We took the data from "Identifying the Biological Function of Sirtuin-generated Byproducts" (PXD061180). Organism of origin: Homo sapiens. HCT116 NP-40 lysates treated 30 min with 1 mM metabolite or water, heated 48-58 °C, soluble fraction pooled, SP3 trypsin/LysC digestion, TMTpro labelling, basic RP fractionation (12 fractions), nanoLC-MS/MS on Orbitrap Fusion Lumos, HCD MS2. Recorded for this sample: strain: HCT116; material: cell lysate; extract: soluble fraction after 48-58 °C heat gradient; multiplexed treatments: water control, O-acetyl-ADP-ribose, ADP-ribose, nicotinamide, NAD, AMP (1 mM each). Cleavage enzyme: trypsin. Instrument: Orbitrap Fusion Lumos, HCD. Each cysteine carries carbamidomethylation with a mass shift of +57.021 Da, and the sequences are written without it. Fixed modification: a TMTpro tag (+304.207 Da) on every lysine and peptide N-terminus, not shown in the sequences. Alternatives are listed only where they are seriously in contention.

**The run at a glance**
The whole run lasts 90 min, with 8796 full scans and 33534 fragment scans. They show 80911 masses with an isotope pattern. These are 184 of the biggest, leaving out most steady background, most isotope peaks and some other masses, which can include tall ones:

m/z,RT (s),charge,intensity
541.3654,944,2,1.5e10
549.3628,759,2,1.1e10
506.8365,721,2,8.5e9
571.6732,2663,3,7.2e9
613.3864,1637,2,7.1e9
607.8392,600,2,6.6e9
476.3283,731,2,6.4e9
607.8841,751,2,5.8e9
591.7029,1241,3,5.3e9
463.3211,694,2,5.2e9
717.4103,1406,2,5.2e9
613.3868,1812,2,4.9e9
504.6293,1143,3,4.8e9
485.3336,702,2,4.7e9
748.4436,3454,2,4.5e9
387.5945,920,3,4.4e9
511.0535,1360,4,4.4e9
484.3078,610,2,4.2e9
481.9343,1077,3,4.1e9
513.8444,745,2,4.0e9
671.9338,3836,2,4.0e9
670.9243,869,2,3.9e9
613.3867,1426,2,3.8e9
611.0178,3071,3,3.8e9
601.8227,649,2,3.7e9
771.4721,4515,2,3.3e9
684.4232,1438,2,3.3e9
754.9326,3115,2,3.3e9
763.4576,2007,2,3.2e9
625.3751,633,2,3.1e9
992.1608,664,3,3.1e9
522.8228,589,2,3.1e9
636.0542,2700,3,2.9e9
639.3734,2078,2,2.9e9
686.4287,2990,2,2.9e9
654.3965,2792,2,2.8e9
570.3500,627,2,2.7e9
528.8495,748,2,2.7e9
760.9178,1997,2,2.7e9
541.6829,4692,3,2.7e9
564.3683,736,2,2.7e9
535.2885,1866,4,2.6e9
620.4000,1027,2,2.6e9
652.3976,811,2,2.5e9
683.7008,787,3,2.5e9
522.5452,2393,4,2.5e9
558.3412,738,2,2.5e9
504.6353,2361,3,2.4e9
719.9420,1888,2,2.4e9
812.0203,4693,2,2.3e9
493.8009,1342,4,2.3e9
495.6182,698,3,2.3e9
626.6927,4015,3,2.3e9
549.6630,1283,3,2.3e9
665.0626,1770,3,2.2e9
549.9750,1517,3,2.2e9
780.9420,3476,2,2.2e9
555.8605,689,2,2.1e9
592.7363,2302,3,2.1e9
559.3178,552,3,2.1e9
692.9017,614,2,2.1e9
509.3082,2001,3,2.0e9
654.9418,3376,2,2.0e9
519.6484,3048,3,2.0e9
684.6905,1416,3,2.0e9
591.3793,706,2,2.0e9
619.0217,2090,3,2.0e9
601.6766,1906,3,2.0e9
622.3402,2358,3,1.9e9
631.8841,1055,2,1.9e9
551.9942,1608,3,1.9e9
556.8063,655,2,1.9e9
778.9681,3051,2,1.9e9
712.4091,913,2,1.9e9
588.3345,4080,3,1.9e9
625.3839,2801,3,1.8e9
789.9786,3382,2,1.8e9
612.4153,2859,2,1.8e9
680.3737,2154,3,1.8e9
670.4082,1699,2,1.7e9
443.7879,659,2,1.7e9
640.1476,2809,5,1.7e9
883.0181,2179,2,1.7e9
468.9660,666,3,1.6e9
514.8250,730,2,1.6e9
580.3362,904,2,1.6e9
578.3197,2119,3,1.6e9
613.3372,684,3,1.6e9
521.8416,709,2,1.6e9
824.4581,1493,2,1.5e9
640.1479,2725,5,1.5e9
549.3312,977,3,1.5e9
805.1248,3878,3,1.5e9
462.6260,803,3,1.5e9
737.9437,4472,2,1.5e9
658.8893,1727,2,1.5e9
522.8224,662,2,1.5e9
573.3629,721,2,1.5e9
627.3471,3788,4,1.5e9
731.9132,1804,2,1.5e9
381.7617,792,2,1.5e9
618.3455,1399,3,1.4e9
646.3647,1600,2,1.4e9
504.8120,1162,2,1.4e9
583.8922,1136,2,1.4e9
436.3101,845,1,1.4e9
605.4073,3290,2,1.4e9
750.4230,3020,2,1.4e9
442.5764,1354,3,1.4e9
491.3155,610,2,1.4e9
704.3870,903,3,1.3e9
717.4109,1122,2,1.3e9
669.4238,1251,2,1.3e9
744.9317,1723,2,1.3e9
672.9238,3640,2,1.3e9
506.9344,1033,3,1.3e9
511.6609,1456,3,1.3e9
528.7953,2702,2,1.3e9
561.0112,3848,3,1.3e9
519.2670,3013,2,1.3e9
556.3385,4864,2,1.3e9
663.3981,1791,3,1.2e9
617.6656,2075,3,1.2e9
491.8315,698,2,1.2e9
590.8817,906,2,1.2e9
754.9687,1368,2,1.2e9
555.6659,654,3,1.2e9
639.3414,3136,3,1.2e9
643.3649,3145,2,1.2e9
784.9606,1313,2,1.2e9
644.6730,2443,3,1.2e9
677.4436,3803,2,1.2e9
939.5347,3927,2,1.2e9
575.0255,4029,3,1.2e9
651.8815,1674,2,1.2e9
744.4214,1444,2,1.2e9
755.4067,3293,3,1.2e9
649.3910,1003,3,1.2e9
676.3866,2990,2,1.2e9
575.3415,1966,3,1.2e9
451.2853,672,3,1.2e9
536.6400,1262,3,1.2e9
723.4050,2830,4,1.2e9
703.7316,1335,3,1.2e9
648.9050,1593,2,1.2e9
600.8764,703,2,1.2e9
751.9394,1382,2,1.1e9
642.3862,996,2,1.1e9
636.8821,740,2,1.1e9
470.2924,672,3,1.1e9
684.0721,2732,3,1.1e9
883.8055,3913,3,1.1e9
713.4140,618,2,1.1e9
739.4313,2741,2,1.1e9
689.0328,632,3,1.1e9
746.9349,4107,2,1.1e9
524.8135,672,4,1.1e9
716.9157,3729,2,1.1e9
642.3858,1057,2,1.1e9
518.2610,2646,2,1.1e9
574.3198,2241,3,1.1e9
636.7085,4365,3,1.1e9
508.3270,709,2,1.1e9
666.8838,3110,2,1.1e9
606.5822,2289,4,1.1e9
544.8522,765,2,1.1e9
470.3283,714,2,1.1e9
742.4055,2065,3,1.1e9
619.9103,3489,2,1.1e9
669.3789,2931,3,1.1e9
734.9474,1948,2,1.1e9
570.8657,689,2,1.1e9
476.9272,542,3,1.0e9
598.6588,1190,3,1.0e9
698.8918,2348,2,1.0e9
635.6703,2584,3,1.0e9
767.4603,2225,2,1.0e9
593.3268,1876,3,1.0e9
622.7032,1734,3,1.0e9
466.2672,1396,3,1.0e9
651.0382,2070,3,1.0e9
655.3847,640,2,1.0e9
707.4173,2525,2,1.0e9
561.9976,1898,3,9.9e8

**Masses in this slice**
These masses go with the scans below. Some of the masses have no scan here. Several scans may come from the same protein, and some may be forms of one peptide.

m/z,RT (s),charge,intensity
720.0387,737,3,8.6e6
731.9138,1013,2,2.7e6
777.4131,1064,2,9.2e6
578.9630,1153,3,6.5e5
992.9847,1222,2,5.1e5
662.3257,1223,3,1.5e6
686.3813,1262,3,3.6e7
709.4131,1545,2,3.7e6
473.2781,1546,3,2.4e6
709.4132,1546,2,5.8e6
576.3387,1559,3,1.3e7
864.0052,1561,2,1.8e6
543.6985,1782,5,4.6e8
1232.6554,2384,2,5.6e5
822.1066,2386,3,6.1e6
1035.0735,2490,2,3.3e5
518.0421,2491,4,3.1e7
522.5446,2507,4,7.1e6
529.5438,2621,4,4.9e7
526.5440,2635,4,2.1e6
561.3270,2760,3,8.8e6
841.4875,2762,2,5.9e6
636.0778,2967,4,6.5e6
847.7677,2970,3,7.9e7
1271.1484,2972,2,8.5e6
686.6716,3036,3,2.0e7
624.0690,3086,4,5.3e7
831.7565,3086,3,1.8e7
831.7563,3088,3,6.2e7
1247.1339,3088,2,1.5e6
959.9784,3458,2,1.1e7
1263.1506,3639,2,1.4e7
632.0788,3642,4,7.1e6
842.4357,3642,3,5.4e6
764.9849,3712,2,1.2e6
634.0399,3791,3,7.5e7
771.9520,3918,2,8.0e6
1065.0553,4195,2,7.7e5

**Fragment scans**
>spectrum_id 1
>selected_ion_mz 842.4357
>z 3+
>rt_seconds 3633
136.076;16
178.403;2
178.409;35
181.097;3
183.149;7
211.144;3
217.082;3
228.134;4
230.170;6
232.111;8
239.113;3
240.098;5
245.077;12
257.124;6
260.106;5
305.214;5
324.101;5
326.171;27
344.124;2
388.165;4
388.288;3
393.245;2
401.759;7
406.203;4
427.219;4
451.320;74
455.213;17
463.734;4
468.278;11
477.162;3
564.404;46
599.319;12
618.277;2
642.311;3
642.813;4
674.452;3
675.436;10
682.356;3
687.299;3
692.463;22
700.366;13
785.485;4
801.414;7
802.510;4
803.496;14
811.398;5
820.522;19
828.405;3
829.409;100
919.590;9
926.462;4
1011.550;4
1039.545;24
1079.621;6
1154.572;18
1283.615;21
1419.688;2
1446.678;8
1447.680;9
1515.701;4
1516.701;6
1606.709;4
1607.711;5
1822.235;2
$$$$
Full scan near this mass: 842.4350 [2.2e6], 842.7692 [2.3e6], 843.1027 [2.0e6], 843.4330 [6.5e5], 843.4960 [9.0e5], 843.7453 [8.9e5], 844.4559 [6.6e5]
Assignment: YMTEPIDEYCVQQLK
Conf.: confident
Fragment ions:
mz,ion
136.076,immonium Y
183.149,int(PI-CO)
211.144,int(PI)
217.082,int(DE-CO)
228.134,int(VQ)
232.111,int(CV-CO)
245.077,int(DE)
257.124,int(QQ)
260.106,int(CV)
305.214,whole tag
324.101,int(YC)
326.171,int(PID)
388.165,int(CVQ)
451.320,y1
455.213,int(EPID)
468.278,b1
564.404,y2
599.319,b2
618.277,int(PIDEY)
674.452,y3-H2O
675.436,y3-NH3
682.356,b3-H2O
692.463,y3
700.366,b3
801.414,a4
802.510,y4-H2O
803.496,y4-NH3
811.398,b4-H2O
820.522,y4
829.409,b4
919.590,y5
926.462,b5
1011.550,a6
1039.545,b6
1079.621,y6
1154.572,b7
1283.615,b8
1446.678,b9
1447.680,b9 isotope
1606.709,b10
1607.711,b10 isotope

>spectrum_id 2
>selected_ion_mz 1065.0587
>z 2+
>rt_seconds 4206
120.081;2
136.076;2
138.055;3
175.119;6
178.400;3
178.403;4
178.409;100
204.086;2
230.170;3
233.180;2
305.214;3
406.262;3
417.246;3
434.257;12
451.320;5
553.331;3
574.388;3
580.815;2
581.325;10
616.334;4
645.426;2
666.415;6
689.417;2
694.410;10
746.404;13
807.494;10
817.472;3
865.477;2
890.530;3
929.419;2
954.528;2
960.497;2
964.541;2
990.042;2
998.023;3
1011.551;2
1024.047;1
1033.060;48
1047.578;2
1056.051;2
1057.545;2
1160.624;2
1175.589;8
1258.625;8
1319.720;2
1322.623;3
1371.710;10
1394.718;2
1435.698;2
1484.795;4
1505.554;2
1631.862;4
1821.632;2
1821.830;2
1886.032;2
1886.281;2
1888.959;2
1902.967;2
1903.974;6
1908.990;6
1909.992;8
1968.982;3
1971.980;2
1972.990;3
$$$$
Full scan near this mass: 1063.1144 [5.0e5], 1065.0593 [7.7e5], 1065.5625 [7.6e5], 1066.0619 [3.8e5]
Assignment: EFILM[+15.9949]GGTVDTVELER
Conf.: confident
Fragment ions:
mz,ion
120.081,immonium F
175.119,y1
305.214,whole tag
406.262,a1
417.246,y3
434.257,b1
553.331,a2
581.325,b2
666.415,a3
694.410,b3
746.404,y6
807.494,b4
890.530,b5-CH4SO
954.528,b5
960.497,y8
1011.551,b6
1033.060,p-CH4SO++
1056.051,p-H2O++
1175.589,y11
1258.625,y12-CH4SO
1319.720,b10-CH4SO
1322.623,y12
1371.710,y13-CH4SO
1435.698,y13
1484.795,y14-CH4SO
1631.862,y15-CH4SO

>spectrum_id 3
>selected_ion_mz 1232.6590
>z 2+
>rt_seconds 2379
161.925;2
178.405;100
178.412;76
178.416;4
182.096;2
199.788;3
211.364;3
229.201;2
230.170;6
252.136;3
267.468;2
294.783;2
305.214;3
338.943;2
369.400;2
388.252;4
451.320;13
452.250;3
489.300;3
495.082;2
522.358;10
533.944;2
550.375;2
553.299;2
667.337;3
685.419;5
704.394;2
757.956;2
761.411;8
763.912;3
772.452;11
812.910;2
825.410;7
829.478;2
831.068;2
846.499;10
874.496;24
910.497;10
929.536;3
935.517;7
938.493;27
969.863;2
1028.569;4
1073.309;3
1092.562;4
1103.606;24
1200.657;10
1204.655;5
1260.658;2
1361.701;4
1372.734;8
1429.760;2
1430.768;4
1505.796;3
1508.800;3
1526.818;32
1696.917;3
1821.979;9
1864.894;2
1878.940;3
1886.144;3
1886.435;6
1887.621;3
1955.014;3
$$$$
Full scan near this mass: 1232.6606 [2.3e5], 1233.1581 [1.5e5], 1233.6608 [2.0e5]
Assignment: M[+15.9949]TNTGLPGPATPAYSYAK
Conf.: confident
Fragment ions:
mz,ion
252.136,int(PGP)
305.214,whole tag
451.320,y1
452.250,b1
489.300,b2-CH4SO
522.358,y2
553.299,b2
667.337,b3
685.419,y3
704.394,b4-CH4SO
761.411,b5-CH4SO
763.912,y12++
772.452,y4
825.410,b5
874.496,b6-CH4SO
910.497,a6
935.517,y5
938.493,b6
1028.569,b8-CH4SO
1092.562,b8
1103.606,y7
1200.657,p-CH4SO++
1204.655,y8
1260.658,b10
1361.701,b11
1372.734,y10
1429.760,y11
1430.768,y11 isotope
1508.800,y12-H2O
1526.818,y12
1696.917,y14

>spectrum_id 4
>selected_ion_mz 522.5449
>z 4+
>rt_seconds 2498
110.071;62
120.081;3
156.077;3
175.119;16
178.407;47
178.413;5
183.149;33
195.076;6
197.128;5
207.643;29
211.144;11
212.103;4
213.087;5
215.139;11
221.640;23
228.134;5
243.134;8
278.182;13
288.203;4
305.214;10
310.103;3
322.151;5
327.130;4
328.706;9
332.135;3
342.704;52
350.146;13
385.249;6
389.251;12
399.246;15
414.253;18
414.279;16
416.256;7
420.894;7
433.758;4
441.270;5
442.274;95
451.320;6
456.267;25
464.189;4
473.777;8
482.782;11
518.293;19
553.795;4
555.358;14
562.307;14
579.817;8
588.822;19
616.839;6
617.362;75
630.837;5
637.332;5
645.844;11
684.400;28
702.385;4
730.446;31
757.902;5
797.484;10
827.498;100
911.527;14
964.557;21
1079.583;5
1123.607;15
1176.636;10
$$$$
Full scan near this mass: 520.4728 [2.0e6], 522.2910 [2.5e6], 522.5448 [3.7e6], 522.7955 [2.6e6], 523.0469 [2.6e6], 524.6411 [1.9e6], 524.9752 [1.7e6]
Assignment: HLEINPDHPIVETLR
Conf.: confident
Fragment ions:
mz,ion
110.071,immonium H
175.119,y1
183.149,int(PI-CO)
197.128,int(TL-H2O)
211.144,int(PI)
212.103,int(NP)
213.087,int(PD)
215.139,int(TL)
221.640,b1++
228.134,int(IN)
243.134,int(LE)
278.182,b2++
288.203,y2
305.214,whole tag
327.130,int(NPD)
342.704,b3++
350.146,int(PDH)
389.251,y3
399.246,b4++
414.253,y7++
414.279,a1
420.894,b8+++
442.274,b1
456.267,b5++
464.189,int(NPDH)
473.777,y8-H2O++
482.782,y8++
518.293,y4
553.795,b7-NH3++
555.358,b2
562.307,b7++
579.817,y10-H2O++
588.822,y10++
617.362,y5
630.837,b8++
637.332,y11-NH3++
645.844,y11++
684.400,b3
702.385,y12++
730.446,y6
757.902,y13-H2O++
797.484,b4
827.498,y7
911.527,b5
964.557,y8
1079.583,y9
1123.607,b7
1176.636,y10

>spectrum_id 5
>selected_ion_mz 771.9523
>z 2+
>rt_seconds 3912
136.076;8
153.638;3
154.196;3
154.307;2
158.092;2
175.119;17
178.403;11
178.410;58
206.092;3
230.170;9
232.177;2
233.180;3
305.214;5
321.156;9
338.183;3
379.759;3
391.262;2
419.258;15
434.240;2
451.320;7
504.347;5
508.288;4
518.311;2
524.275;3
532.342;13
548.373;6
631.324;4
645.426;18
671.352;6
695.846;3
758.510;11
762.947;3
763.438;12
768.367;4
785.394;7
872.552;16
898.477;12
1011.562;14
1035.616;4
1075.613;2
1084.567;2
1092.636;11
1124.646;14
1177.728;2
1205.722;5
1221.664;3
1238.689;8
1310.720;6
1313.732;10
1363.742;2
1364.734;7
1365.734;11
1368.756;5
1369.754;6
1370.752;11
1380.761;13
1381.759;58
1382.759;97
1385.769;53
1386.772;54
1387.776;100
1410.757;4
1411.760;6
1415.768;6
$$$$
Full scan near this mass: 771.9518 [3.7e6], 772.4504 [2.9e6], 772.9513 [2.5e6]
Assignment: NLLLNYGLYR
Conf.: confident
Fragment ions:
mz,ion
136.076,immonium Y
158.092,y1-NH3
175.119,y1
305.214,whole tag
321.156,y2-NH3
338.183,y2
391.262,a1
419.258,b1
434.240,y3-NH3
504.347,a2
508.288,y4
532.342,b2
645.426,b3
671.352,y5
758.510,b4
762.947,p-H2O++
763.438,p-NH3++
768.367,y6-NH3
785.394,y6
872.552,b5
898.477,y7
1011.562,y8
1035.616,b6
1075.613,b7-NH3
1092.636,b7
1124.646,y9
1177.728,a8
1205.722,b8

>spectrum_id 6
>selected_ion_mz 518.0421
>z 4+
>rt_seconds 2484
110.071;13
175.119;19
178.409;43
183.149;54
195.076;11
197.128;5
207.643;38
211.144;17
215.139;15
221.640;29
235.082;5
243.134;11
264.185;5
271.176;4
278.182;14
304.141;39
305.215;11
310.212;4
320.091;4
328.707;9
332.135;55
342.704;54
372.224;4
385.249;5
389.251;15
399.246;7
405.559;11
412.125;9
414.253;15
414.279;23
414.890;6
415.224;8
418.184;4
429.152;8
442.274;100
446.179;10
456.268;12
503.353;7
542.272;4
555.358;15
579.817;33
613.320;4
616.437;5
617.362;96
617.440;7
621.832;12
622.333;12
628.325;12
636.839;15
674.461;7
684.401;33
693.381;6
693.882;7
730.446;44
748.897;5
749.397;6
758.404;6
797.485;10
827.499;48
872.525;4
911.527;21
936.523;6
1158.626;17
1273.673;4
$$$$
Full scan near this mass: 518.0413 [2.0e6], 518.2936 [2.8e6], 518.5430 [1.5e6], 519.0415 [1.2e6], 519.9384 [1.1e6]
Relative to scan 4, this peptide measures about 18.01 Da lighter. Recurring here: scan 4's b5, b5++, y1, y3, y5, y6, y7 and y7++. Moved by the same mass, divided by the ion's charge: that scan's b8++ to 621.832, b8+++ to 414.890, y10 to 1158.626, y10++ to 579.817, y11++ to 636.839.
Assignment: HLEINPD[-18.0106]HPIVETLR
Conf.: fairly confident
Fragment ions:
mz,ion
110.071,immonium H
175.119,y1
183.149,int(PI-CO)
195.076,int(PD[-18.0106])
197.128,int(TL-H2O)
211.144,int(PI)
215.139,int(TL)
221.640,b1++
235.082,int(D[-18.0106]H)
243.134,int(LE)
271.176,y2-NH3
278.182,b2++
305.215,whole tag
310.212,int(PIV)
332.135,int(PD[-18.0106]H)
342.704,b3++
372.224,y3-NH3
389.251,y3
399.246,b4++
414.253,y7++
414.279,a1
414.890,b8+++
415.224,b8+++ isotope
442.274,b1
446.179,int(NPD[-18.0106]H)
456.268,b5++
542.272,int(PD[-18.0106]HPI)
555.358,b2
579.817,y10++
613.320,b8-NH3++
617.362,y5
621.832,b8++
622.333,b8++ isotope
628.325,y11-NH3++
636.839,y11++
684.401,b3
693.381,y12++
693.882,y12++ isotope
730.446,y6
748.897,y13-H2O++
749.397,y13-H2O++ isotope
797.485,b4
827.499,y7
911.527,b5
1158.626,y10

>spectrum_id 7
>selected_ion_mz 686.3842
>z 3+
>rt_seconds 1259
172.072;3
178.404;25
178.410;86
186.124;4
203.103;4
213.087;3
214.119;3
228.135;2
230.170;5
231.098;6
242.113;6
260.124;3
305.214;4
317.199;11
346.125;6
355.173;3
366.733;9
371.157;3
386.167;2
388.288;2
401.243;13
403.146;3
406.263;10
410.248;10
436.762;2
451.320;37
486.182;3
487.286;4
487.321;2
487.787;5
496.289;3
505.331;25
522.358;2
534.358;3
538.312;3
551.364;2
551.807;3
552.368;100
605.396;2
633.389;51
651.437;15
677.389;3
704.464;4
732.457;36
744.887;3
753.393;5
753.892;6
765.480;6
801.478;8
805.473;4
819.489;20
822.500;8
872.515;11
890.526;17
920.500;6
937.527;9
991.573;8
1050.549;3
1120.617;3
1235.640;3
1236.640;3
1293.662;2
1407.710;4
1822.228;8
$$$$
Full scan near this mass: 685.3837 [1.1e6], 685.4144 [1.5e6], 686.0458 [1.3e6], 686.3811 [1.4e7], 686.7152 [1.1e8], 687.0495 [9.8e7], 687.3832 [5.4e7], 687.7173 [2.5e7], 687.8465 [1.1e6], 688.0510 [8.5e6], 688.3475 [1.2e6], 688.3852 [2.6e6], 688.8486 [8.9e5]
Assignment: TVQVSATEDGNVTK
Conf.: confident
Fragment ions:
mz,ion
172.072,int(GN)
186.124,int(NV-CO)
203.103,int(TE-CO)
213.087,int(TE-H2O)
214.119,int(NV)
228.135,int(VQ)
231.098,int(TE)
242.113,int(SAT-H2O)
260.124,int(SAT)
305.214,whole tag
346.125,int(TED)
386.167,int(DGNV)
403.146,int(TEDG)
406.263,b1
451.320,y1
487.321,b2-H2O
505.331,b2
534.358,y2-H2O
552.368,y2
605.396,a3
633.389,b3
651.437,y3
704.464,a4
732.457,b4
765.480,y4
801.478,b5-H2O
805.473,y5-NH3
819.489,b5
822.500,y5
872.515,b6-H2O
890.526,b6
920.500,y6-NH3
937.527,y6
991.573,b7
1120.617,b8
1235.640,b9
1236.640,b9 isotope

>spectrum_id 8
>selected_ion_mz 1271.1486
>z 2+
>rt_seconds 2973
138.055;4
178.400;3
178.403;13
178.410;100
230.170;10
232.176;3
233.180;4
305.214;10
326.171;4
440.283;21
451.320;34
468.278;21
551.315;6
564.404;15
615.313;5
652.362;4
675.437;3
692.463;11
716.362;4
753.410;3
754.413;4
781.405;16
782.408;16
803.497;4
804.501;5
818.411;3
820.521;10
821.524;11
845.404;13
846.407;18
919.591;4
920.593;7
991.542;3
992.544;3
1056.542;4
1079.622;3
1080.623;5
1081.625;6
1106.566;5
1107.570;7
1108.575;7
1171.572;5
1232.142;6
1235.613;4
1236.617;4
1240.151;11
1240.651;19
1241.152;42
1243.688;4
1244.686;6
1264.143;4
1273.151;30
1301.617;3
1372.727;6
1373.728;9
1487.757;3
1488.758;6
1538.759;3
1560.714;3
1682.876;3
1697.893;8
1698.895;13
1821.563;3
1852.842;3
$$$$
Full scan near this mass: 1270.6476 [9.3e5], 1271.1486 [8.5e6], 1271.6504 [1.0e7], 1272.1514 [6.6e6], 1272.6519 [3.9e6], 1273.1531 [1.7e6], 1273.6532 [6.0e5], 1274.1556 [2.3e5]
Relative to scan 1, this peptide measures about 16.00 Da heavier. Shared peaks include that scan's b1, y1, y2, y3, y4, y5 and y6. Moved by the same mass: scan 1's b2 to 615.313, b3 to 716.362, b4 to 845.404.
Assignment: YM[+15.9949]TEPIDEYCVQQLK
Conf.: confident
Fragment ions:
mz,ion
305.214,whole tag
326.171,int(PID)
440.283,a1
451.320,y1
468.278,b1
551.315,b2-CH4SO
564.404,y2
615.313,b2
652.362,b3-CH4SO
675.437,y3-NH3
692.463,y3
716.362,b3
781.405,b4-CH4SO
803.497,y4-NH3
820.521,y4
821.524,y4 isotope
845.404,b4
919.591,y5
991.542,b6-CH4SO
992.544,b6-CH4SO isotope
1079.622,y6
1106.566,b7-CH4SO
1235.613,b8-CH4SO
1236.617,b8-CH4SO isotope

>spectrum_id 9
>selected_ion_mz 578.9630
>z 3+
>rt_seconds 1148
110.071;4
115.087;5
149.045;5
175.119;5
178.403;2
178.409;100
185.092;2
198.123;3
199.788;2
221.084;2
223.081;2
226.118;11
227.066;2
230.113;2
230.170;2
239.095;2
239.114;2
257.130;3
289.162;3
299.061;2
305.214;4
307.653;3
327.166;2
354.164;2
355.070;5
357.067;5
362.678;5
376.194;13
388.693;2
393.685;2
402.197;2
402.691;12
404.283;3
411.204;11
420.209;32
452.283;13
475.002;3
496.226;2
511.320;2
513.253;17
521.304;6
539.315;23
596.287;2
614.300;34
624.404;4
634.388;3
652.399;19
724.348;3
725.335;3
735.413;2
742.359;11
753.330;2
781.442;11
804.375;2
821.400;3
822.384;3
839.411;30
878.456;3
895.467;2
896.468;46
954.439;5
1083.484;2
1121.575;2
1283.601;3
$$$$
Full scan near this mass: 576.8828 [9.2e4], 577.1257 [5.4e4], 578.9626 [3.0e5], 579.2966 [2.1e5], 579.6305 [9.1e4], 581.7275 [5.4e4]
Assignment: FSLEDPQTHSNR
Conf.: confident
Fragment ions:
mz,ion
110.071,immonium H
175.119,y1
198.123,int(PQ-CO)
226.118,int(PQ)
230.113,int(QT)
239.114,int(TH)
257.130,y4++
289.162,y2
305.214,whole tag
307.653,y5++
327.166,int(PQT)
362.678,y6-H2O++
376.194,y3
411.204,y7-H2O++
420.209,y7++
452.283,b1
496.226,y4-NH3
511.320,a2
513.253,y4
521.304,b2-H2O
539.315,b2
596.287,y5-H2O
614.300,y5
624.404,a3
634.388,b3-H2O
652.399,b3
724.348,y6-H2O
725.335,y6-NH3
742.359,y6
781.442,b4
821.400,y7-H2O
822.384,y7-NH3
839.411,y7
878.456,b5-H2O
896.468,b5
954.439,y8
1083.484,y9
1121.575,b7
1283.601,y11

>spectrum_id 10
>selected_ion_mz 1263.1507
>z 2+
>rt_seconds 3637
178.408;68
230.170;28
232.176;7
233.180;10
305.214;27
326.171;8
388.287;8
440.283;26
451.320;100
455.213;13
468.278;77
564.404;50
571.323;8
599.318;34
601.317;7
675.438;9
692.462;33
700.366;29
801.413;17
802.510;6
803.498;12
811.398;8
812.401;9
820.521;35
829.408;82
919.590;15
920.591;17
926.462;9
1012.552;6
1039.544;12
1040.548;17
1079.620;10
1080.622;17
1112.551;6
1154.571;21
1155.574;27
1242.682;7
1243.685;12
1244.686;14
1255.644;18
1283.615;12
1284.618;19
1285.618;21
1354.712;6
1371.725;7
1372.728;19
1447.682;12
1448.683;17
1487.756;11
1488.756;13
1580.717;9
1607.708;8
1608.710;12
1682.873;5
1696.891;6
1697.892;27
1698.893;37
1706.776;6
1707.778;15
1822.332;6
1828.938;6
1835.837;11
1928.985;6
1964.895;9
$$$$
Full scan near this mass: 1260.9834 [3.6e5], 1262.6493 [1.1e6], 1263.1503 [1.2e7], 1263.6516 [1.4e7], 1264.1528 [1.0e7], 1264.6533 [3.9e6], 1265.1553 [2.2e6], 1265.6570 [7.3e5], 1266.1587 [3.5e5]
Same neutral mass as scan 1, in a different charge state and at about the same time. Shared peaks include that scan's b7, b8, y1, y2, y3, y4, y5 and y6.
Assignment: YMTEPIDEYCVQQLK
Conf.: confident
Fragment ions:
mz,ion
305.214,whole tag
326.171,int(PID)
440.283,a1
451.320,y1
455.213,int(EPID)
468.278,b1
564.404,y2
571.323,a2
599.318,b2
675.438,y3-NH3
692.462,y3
700.366,b3
801.413,a4
802.510,y4-H2O
803.498,y4-NH3
811.398,b4-H2O
820.521,y4
829.408,b4
919.590,y5
920.591,y5 isotope
926.462,b5
1039.544,b6
1079.620,y6
1154.571,b7
1155.574,b7 isotope
1242.682,y7
1283.615,b8
1371.725,y8
1696.891,y11

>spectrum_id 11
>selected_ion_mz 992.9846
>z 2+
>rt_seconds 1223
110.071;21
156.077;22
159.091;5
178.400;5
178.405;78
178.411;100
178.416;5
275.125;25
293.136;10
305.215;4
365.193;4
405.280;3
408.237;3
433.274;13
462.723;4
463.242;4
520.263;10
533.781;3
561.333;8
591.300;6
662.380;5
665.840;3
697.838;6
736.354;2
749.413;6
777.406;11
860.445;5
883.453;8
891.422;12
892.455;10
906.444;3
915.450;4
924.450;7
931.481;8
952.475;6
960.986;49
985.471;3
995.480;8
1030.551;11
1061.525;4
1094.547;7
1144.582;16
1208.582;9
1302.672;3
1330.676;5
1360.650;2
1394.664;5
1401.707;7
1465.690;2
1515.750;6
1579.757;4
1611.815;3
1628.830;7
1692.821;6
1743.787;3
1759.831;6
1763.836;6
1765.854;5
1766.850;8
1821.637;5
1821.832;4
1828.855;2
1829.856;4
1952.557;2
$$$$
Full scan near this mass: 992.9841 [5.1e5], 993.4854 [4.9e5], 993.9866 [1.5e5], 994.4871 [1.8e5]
Assignment: QQTDM[+15.9949]AVNWAGGLHH
Conf.: confident
Fragment ions:
mz,ion
110.071,immonium H
156.077,y1
159.091,immonium W
275.125,y2-H2O
293.136,y2
305.215,whole tag
365.193,int(GGLH)
405.280,a1
433.274,b1
463.242,y4
520.263,y5
561.333,b2
591.300,y6
662.380,b3
749.413,a4
777.406,b4
860.445,b5-CH4SO
891.422,y8
915.450,b14++
924.450,b5
931.481,b6-CH4SO
960.986,p-CH4SO++
995.480,b6
1030.551,b7-CH4SO
1061.525,y10
1094.547,b7
1208.582,b8
1330.676,b9-CH4SO
1394.664,b9
1401.707,b10-CH4SO
1515.750,b12-CH4SO
1579.757,b12
1628.830,b13-CH4SO
1692.821,b13

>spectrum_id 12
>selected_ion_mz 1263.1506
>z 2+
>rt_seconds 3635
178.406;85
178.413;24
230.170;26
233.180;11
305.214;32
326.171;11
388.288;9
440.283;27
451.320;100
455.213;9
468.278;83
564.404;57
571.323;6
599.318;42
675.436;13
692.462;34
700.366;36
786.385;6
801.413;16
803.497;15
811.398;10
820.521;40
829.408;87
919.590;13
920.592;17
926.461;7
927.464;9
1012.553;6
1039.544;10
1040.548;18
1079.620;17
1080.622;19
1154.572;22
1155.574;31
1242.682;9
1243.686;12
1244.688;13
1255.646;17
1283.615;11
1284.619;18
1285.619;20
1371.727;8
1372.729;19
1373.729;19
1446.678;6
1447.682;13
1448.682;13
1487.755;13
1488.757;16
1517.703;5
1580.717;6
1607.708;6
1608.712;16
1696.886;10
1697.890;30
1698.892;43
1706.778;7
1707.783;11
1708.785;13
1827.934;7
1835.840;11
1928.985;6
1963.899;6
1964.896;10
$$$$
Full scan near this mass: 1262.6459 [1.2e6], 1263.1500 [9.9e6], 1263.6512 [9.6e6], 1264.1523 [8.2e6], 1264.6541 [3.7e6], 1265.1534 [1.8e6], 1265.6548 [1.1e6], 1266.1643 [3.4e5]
Same precursor as scan 10 and at about the same time. The peaks in common include that scan's y2, y3, y4, y5, y6, y7, y8 and y11.
Assignment: YMTEPIDEYCVQQLK
Conf.: confident
Fragment ions:
mz,ion
305.214,whole tag
326.171,int(PID)
440.283,a1
451.320,y1
455.213,int(EPID)
468.278,b1
564.404,y2
571.323,a2
599.318,b2
675.436,y3-NH3
692.462,y3
700.366,b3
801.413,a4
803.497,y4-NH3
811.398,b4-H2O
820.521,y4
829.408,b4
919.590,y5
926.461,b5
1039.544,b6
1079.620,y6
1080.622,y6 isotope
1154.572,b7
1242.682,y7
1243.686,y7 isotope
1244.688,y7 2nd isotope
1283.615,b8
1371.727,y8
1446.678,b9
1696.886,y11

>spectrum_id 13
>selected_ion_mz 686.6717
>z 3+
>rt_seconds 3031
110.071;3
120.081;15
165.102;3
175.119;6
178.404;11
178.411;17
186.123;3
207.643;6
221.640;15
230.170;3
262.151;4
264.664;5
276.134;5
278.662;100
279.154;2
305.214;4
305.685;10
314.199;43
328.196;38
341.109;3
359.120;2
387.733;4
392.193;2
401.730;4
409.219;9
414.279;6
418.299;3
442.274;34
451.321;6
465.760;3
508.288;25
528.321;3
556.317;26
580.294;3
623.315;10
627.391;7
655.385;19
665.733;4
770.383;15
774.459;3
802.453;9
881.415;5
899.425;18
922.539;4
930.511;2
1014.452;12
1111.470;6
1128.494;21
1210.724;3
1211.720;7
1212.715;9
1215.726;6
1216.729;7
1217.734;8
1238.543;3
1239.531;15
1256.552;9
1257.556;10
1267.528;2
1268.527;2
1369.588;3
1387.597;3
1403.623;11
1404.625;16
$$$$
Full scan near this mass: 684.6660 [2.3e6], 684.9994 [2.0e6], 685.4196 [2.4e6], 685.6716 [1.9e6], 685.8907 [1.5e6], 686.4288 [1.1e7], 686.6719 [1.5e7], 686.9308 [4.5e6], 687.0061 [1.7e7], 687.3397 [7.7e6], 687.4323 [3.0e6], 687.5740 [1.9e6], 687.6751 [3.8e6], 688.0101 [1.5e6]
Assignment: HNVFQNDEFDVFSR
Conf.: confident
Fragment ions:
mz,ion
110.071,immonium H
120.081,immonium F
175.119,y1
221.640,b1++
262.151,y2
276.134,int(FQ)
278.662,b2++
305.214,whole tag
328.196,b3++
341.109,int(NDE-H2O)
359.120,int(NDE)
392.193,y3-NH3
401.730,b4++
409.219,y3
414.279,a1
442.274,b1
465.760,b5++
508.288,y4
528.321,a2
556.317,b2
580.294,b7++
623.315,y5
627.391,a3
655.385,b3
770.383,y6
774.459,a4
802.453,b4
881.415,y7-H2O
899.425,y7
930.511,b5
1014.452,y8
1111.470,y9-NH3
1128.494,y9
1238.543,y10-H2O
1239.531,y10-NH3
1256.552,y10
1257.556,y10 isotope
1403.623,y11
1404.625,y11 isotope

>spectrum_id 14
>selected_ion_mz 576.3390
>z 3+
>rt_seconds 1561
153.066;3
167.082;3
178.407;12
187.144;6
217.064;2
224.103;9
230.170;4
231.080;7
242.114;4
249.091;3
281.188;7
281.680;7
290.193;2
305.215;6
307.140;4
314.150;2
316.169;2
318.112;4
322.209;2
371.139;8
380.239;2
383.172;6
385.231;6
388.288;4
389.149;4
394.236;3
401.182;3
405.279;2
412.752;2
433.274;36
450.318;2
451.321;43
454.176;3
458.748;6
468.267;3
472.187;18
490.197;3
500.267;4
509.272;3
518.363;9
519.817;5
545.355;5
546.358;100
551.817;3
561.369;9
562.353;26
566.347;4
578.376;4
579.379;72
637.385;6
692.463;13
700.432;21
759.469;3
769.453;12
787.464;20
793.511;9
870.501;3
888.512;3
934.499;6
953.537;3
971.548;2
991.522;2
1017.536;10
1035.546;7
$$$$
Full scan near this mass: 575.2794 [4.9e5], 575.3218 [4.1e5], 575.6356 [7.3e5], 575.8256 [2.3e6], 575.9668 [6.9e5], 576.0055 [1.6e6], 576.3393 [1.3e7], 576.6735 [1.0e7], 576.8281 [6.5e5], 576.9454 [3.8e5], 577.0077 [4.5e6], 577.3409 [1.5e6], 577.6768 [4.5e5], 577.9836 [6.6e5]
Assignment: QLPGSM[+15.9949]TIQK
Conf.: confident
Fragment ions:
mz,ion
224.103,int(PGS-H2O)
231.080,int(M[+15.9949]T-H2O)
242.114,int(PGS)
249.091,int(M[+15.9949]T)
281.680,y2-NH3++
290.193,y2++
305.215,whole tag
389.149,int(PGSM[+15.9949])
405.279,a1
433.274,b1
451.321,y1
490.197,int(PGSM[+15.9949]T)
518.363,a2
546.358,b2
561.369,y2-H2O
562.353,y2-NH3
579.379,y2
692.463,y3
700.432,b4
759.469,a5
769.453,b5-H2O
787.464,b5
793.511,y4
870.501,b6-CH4SO
934.499,b6
971.548,b7-CH4SO
1017.536,b7-H2O
1035.546,b7

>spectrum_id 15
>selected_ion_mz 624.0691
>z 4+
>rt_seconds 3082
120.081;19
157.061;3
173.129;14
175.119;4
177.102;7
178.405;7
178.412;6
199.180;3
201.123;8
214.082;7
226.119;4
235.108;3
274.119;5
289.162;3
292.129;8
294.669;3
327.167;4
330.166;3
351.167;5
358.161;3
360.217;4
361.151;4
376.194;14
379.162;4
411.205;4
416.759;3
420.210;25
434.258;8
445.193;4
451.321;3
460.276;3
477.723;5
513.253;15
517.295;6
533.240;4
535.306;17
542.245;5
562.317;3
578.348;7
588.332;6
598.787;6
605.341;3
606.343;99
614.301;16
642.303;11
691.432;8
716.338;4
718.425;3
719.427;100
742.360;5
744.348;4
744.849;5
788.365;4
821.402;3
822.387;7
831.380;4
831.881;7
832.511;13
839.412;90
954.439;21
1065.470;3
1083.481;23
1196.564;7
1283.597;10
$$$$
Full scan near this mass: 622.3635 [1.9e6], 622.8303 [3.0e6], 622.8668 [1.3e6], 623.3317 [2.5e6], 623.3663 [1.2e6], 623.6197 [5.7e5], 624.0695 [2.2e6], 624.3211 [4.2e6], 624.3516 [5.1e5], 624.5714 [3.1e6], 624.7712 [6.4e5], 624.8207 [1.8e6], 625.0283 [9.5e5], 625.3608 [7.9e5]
Against scan 9, this peptide measures about 758.38 Da heavier. The peaks in common include that scan's y4, y5, y6, y7, y7++, y8, y9 and y11.
Assignment: ETALLSSGFSLEDPQTHSNR
Conf.: confident
Fragment ions:
mz,ion
120.081,immonium F
173.129,int(LS-CO)
175.119,y1
201.123,int(LS)
226.119,int(PQ)
235.108,int(FS)
274.119,int(SGF-H2O)
289.162,y2
292.129,int(SGF)
327.167,int(PQT)
330.166,int(SLE)
358.161,int(LED)
376.194,y3
379.162,int(SSGF)
411.205,y7-H2O++
420.210,y7++
434.258,b1
445.193,int(SLED)
477.723,y8++
513.253,y4
517.295,b2-H2O
533.240,y9-H2O++
535.306,b2
542.245,y9++
578.348,a3
588.332,b3-H2O
598.787,y10++
606.343,b3
614.301,y5
642.303,y11++
691.432,a4
719.427,b4
742.360,y6
744.348,y13++
744.849,y13++ isotope
821.402,y7-H2O
822.387,y7-NH3
831.380,y15++
831.881,y15++ isotope
832.511,b5
839.412,y7
954.439,y8
1065.470,y9-H2O
1083.481,y9
1196.564,y10
1283.597,y11

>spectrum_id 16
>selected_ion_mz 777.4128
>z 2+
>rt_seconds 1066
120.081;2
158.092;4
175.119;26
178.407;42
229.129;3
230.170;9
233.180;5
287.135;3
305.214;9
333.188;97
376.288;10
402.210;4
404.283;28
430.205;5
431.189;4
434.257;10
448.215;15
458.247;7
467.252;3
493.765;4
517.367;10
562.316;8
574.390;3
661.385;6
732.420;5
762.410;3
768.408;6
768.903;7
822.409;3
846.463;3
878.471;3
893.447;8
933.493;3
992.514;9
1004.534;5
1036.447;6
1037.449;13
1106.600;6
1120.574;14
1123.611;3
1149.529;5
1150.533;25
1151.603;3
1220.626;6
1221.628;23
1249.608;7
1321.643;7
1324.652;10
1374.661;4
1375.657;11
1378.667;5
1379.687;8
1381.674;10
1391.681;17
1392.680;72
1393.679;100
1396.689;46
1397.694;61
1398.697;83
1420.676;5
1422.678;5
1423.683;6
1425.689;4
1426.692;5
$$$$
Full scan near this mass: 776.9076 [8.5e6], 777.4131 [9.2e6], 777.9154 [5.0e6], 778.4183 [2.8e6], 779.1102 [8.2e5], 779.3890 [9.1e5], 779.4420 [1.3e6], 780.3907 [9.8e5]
Assignment: EQVANSAFVER
Conf.: fairly confident
Fragment ions:
mz,ion
120.081,immonium F
158.092,y1-NH3
175.119,y1
287.135,y2-NH3
305.214,whole tag
434.257,b1
562.316,b2
661.385,b3
732.420,b4
768.408,p-H2O++
768.903,p-NH3++
822.409,y7
846.463,b5
893.447,y8
933.493,b6
992.514,y9
1004.534,b7
1120.574,y10
1123.611,a8
1151.603,b8

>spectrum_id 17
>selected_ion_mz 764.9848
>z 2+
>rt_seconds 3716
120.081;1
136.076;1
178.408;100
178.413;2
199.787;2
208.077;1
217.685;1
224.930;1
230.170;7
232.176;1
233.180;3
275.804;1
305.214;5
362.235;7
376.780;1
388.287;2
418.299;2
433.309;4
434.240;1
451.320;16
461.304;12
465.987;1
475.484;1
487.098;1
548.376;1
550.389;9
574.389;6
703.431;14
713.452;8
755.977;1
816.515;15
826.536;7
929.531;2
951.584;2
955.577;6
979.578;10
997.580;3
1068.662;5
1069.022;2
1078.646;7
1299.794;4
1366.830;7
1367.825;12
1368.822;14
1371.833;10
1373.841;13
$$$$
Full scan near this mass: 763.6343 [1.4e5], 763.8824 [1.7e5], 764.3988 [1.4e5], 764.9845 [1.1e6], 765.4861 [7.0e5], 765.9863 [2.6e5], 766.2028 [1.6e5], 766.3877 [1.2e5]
Assignment: GVIELYVK
Conf.: confident
Fragment ions:
mz,ion
136.076,immonium Y
305.214,whole tag
362.235,b1
433.309,a2
451.320,y1
461.304,b2
550.389,y2
574.389,b3
703.431,b4
713.452,y3
755.977,p-H2O++
816.515,b5
826.536,y4
951.584,a6
955.577,y5
979.578,b6
1068.662,y6
1078.646,b7

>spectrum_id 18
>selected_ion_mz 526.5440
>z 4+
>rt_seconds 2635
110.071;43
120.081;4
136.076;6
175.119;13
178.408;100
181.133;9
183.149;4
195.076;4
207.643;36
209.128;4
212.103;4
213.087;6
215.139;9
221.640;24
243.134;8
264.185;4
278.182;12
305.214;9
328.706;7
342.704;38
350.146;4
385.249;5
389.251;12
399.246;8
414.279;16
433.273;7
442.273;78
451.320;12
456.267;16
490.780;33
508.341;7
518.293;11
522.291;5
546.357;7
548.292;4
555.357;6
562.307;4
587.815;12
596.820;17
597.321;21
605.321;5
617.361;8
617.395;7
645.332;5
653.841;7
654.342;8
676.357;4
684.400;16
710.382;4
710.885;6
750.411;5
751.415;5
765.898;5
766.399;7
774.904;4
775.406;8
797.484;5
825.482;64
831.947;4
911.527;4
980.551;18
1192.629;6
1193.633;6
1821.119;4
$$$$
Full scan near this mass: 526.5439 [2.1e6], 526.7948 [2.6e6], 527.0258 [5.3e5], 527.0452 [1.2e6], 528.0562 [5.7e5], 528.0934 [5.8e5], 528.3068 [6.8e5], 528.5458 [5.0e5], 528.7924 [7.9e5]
Compared with scan 4, the neutral mass is about 16.00 Da heavier. Shared peaks include that scan's b4++, b5, b5++, b7++, y1, y3, y4 and y5. Shifted by that mass, divided by the ion's charge: scan 4's y8 to 980.551, y8++ to 490.780, y10 to 1192.629, y10++ to 596.820, y11++ to 653.841.
Assignment: HLEINPDHP[+15.9949]IVETLR
Conf.: tentative
Runners-up: HLEINPDH[+15.9949]PIVETLR, doubtful
Fragment ions (first sequence):
mz,ion
110.071,immonium H
175.119,y1
212.103,int(NP)
213.087,int(PD)
215.139,int(TL)
221.640,b1++
243.134,int(LE)
278.182,b2++
305.214,whole tag
342.704,b3++
350.146,int(PDH)
389.251,y3
399.246,b4++
414.279,a1
442.273,b1
456.267,b5++
490.780,y8++
518.293,y4
522.291,p-NH3++++
548.292,y9++
555.357,b2
562.307,b7++
587.815,y10-H2O++
596.820,y10++
597.321,y10++ isotope
617.361,y5
645.332,y11-NH3++
653.841,y11++
654.342,y11++ isotope
684.400,b3
710.382,y12++
710.885,y12++ isotope
765.898,y13-H2O++
766.399,y13-H2O++ isotope
774.904,y13++
797.484,b4
825.482,y7-H2O
911.527,b5
980.551,y8
1192.629,y10
1193.633,y10 isotope

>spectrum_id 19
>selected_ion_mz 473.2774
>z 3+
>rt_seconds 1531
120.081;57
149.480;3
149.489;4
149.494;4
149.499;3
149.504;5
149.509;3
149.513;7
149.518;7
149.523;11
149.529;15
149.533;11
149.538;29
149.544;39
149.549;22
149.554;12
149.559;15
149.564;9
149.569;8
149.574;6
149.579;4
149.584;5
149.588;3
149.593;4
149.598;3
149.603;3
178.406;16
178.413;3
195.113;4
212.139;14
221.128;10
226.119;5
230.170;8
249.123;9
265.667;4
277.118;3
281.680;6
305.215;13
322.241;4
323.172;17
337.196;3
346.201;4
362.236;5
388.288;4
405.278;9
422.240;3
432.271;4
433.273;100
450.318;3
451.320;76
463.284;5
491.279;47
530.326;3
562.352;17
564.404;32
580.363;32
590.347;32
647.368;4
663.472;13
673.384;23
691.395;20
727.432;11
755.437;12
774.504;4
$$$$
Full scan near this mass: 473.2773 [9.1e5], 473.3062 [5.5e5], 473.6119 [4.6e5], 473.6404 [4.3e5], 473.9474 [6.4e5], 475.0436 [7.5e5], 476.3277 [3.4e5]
Assignment: GEVTFEK
Conf.: confident
Fragment ions:
mz,ion
120.081,immonium F
281.680,y2-H2O++
305.215,whole tag
362.236,b1
451.320,y1
463.284,a2
491.279,b2
562.352,a3
580.363,y2
590.347,b3
673.384,b4-H2O
691.395,b4
727.432,y3

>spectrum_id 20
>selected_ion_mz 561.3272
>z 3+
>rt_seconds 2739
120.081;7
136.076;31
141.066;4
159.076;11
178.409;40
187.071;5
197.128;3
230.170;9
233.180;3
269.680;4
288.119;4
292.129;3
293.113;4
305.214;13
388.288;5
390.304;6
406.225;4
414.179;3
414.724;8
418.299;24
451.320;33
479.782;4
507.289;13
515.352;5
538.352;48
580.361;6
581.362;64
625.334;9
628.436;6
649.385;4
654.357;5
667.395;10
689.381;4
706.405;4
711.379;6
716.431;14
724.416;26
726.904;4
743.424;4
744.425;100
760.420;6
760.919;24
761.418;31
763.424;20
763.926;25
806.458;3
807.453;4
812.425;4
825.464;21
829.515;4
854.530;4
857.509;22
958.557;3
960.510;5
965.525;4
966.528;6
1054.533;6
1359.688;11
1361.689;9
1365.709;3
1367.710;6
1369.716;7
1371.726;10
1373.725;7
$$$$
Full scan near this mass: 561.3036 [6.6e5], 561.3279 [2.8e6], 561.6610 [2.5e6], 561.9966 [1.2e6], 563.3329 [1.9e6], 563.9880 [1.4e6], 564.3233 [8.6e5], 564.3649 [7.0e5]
Assignment: IYYITGESK
Conf.: confident
Fragment ions:
mz,ion
136.076,immonium Y
141.066,int(TG-H2O)
159.076,int(TG)
187.071,int(GE)
269.680,y2++
288.119,int(TGE)
305.214,whole tag
390.304,a1
418.299,b1
451.320,y1
538.352,y2
581.362,b2
649.385,y3-H2O
667.395,y3
706.405,y4-H2O
716.431,a3
724.416,y4
744.425,b3
807.453,y5-H2O
825.464,y5
829.515,a4
857.509,b4
958.557,b5

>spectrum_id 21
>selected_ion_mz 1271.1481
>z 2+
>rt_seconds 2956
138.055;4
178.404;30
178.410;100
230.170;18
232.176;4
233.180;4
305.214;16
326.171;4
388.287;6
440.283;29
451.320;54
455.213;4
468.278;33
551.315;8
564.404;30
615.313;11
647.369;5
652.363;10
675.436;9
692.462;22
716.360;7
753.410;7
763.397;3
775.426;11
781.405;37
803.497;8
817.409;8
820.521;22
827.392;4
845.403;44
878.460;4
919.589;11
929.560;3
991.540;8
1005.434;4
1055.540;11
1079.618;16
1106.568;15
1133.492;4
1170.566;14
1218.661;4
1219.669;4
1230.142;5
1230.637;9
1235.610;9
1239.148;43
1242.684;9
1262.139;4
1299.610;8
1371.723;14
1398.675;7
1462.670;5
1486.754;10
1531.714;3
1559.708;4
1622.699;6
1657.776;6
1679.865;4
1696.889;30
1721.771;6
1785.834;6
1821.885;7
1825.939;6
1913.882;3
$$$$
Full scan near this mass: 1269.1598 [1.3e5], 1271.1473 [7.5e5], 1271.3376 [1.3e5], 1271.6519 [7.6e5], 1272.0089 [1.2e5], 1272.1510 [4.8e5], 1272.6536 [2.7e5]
The same precursor as scan 8 and at about the same time. Shared peaks include that scan's b3, b4, y1, y2, y3, y4, y5 and y6.
Assignment: YM[+15.9949]TEPIDEYCVQQLK
Conf.: confident
Fragment ions:
mz,ion
305.214,whole tag
326.171,int(PID)
440.283,a1
451.320,y1
455.213,int(EPID)
468.278,b1
551.315,b2-CH4SO
564.404,y2
615.313,b2
652.363,b3-CH4SO
675.436,y3-NH3
692.462,y3
716.360,b3
781.405,b4-CH4SO
803.497,y4-NH3
817.409,a4
820.521,y4
827.392,b4-H2O
845.403,b4
878.460,b5-CH4SO
919.589,y5
991.540,b6-CH4SO
1055.540,b6
1079.618,y6
1106.568,b7-CH4SO
1170.566,b7
1235.610,b8-CH4SO
1239.148,p-CH4SO++
1242.684,y7
1262.139,p-H2O++
1299.610,b8
1371.723,y8
1398.675,b9-CH4SO
1462.670,b9
1486.754,y9
1622.699,b10
1657.776,b11-CH4SO
1679.865,y11-NH3
1696.889,y11
1721.771,b11
1785.834,b12-CH4SO
1825.939,y12
1913.882,b13-CH4SO

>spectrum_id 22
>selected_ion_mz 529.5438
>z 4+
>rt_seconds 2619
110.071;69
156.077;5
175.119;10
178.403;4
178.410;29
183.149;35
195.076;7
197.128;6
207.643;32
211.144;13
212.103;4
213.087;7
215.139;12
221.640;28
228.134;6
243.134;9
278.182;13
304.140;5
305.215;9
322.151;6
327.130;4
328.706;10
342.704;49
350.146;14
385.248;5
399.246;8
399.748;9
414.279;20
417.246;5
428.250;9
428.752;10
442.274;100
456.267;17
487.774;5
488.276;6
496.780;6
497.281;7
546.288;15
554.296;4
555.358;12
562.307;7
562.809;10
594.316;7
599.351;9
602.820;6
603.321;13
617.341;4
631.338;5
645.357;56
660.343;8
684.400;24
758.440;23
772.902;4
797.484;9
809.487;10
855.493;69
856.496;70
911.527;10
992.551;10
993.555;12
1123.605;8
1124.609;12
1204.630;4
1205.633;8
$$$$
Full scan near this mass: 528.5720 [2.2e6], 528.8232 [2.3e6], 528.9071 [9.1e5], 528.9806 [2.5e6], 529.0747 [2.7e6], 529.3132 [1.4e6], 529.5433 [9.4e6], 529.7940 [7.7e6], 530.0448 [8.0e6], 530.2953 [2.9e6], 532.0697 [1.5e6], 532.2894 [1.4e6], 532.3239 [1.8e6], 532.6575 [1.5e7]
Compared with scan 4, this peptide measures about 28.00 Da heavier. Shared peaks include scan 4's b3++, b4, b4++, b5, b5++, b7, b7++ and y1. Moved by the same mass: that scan's y3 to 417.246, y4 to 546.288, y5 to 645.357, y6 to 758.440, y7 to 855.493.
Assignment: HLEINPDHPIVET[+27.9949]LR
Conf.: fairly confident
Fragment ions:
mz,ion
110.071,immonium H
175.119,y1
183.149,int(PI-CO)
211.144,int(PI)
212.103,int(NP)
213.087,int(PD)
215.139,int(LE-CO)
221.640,b1++
228.134,int(IN)
243.134,int(LE)
278.182,b2++
305.215,whole tag
327.130,int(NPD)
342.704,b3++
350.146,int(PDH)
399.246,b4++
399.748,b4++ isotope
414.279,a1
417.246,y3
428.250,y7++
428.752,y7++ isotope
442.274,b1
456.267,b5++
487.774,y8-H2O++
488.276,y8-H2O++ isotope
496.780,y8++
546.288,y4
554.296,y9++
555.358,b2
562.307,b7++
602.820,y10++
645.357,y5
684.400,b3
758.440,y6
797.484,b4
855.493,y7
856.496,y7 isotope
911.527,b5
992.551,y8
993.555,y8 isotope
1123.605,b7
1204.630,y10

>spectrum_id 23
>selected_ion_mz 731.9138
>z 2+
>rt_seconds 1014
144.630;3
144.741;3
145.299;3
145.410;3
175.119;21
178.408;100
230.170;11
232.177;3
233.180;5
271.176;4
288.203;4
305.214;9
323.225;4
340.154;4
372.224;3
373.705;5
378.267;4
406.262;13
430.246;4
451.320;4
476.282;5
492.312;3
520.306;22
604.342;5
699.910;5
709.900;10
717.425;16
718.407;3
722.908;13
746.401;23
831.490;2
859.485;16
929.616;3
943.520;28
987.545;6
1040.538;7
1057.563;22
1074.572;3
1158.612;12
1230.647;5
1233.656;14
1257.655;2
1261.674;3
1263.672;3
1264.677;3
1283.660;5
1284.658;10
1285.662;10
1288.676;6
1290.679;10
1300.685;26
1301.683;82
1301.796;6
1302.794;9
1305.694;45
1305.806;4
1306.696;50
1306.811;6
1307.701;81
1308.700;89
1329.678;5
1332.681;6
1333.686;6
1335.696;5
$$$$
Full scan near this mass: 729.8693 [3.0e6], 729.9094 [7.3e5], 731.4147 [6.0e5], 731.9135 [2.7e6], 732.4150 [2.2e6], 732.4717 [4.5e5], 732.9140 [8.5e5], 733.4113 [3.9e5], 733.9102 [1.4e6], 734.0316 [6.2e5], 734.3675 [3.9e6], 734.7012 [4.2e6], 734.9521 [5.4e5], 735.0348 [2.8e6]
Assignment: TNPEIQSTLR
Conf.: confident
Fragment ions:
mz,ion
175.119,y1
271.176,y2-NH3
288.203,y2
305.214,whole tag
372.224,y3-NH3
378.267,a1
406.262,b1
476.282,y4
492.312,a2
520.306,b2
604.342,y5
717.425,y6
718.407,a4
722.908,p-H2O++
746.401,b4
831.490,a5
859.485,b5
943.520,y8
987.545,b6
1040.538,y9-NH3
1057.563,y9
1074.572,b7

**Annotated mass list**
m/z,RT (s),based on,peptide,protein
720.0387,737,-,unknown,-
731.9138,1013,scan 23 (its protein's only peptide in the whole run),TNPEIQSTLR,"CASP14, a contaminant (rests on one peptide)"
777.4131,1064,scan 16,EQVANSAFVER,HSP90AB1 (or a close relative)
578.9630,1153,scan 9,FSLEDPQTHSNR,HSP90AB1
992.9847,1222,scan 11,QQTDM[+15.9949]AVNWAGGLHH,HDAC2
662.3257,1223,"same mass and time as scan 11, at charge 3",QQTDM[+15.9949]AVNWAGGLHH,HDAC2
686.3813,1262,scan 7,TVQVSATEDGNVTK,GSDME
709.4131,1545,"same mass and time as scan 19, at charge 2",GEVTFEK,GRK2
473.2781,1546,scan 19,GEVTFEK,GRK2
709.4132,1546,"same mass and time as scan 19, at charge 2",GEVTFEK,GRK2
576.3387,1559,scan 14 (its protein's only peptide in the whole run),QLPGSM[+15.9949]TIQK,TBCE (rests on one peptide)
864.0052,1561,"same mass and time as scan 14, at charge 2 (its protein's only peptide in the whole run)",QLPGSM[+15.9949]TIQK,TBCE (rests on one peptide)
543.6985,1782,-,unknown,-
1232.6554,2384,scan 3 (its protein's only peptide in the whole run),M[+15.9949]TNTGLPGPATPAYSYAK,CTTNBP2NL (rests on one peptide)
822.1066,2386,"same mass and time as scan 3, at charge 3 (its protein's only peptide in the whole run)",M[+15.9949]TNTGLPGPATPAYSYAK,CTTNBP2NL (rests on one peptide)
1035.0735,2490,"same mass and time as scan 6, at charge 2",HLEINPD[-18.0106]HPIVETLR,HSP90AB1
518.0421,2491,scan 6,HLEINPD[-18.0106]HPIVETLR,HSP90AB1
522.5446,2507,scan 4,HLEINPDHPIVETLR,HSP90AB1
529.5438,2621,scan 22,HLEINPDHPIVET[+27.9949]LR,HSP90AB1
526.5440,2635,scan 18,HLEINPDHP[+15.9949]IVETLR (uncertain),"HSP90AB1, if the peptide is right"
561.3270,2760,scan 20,IYYITGESK,HSP90AB1 (or a close relative)
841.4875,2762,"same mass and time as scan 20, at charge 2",IYYITGESK,HSP90AB1 (or a close relative)
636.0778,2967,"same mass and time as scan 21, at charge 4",YM[+15.9949]TEPIDEYCVQQLK,HSP90AB1 (or a close relative)
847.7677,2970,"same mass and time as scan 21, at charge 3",YM[+15.9949]TEPIDEYCVQQLK,HSP90AB1 (or a close relative)
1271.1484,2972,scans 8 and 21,YM[+15.9949]TEPIDEYCVQQLK,HSP90AB1 (or a close relative)
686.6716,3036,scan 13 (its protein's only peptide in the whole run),HNVFQNDEFDVFSR,ASCC2 (rests on one peptide)
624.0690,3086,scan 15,ETALLSSGFSLEDPQTHSNR,HSP90AB1
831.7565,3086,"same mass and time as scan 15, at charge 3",ETALLSSGFSLEDPQTHSNR,HSP90AB1
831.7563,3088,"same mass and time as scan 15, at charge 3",ETALLSSGFSLEDPQTHSNR,HSP90AB1
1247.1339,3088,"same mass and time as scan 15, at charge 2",ETALLSSGFSLEDPQTHSNR,HSP90AB1
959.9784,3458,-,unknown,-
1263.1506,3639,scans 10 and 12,YMTEPIDEYCVQQLK,HSP90AB1 (or a close relative)
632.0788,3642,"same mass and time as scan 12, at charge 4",YMTEPIDEYCVQQLK,HSP90AB1 (or a close relative)
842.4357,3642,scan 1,YMTEPIDEYCVQQLK,HSP90AB1 (or a close relative)
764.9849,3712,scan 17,GVIELYVK,GSDME
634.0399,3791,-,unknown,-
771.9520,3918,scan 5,NLLLNYGLYR,HDAC2 (or a close relative)
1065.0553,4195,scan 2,EFILM[+15.9949]GGTVDTVELER,PMPCA

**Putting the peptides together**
- Scans 1, 4, 6, 8, 9, 10, 12, 15, 16, 20, 21 and 22: 6 peptides of Heat shock protein HSP 90-beta (HSP90AB1, P08238). These scans cover residues 483-502, 512-526, 625-639 and 660-679 of its 724 residues. 3 of the peptides could also come from a close relative. Scan 18 may belong here too.
- Scans 5 and 11: 2 peptides of Histone deacetylase 2 (HDAC2, Q92769). These scans cover residues 41-50 and 128-142 of its 488 residues. 1 of the peptides could also come from a close relative.
- Scans 7 and 17: 2 peptides of Gasdermin-E (GSDME, O60443). These scans cover residues 190-203 and 220-227 of its 496 residues.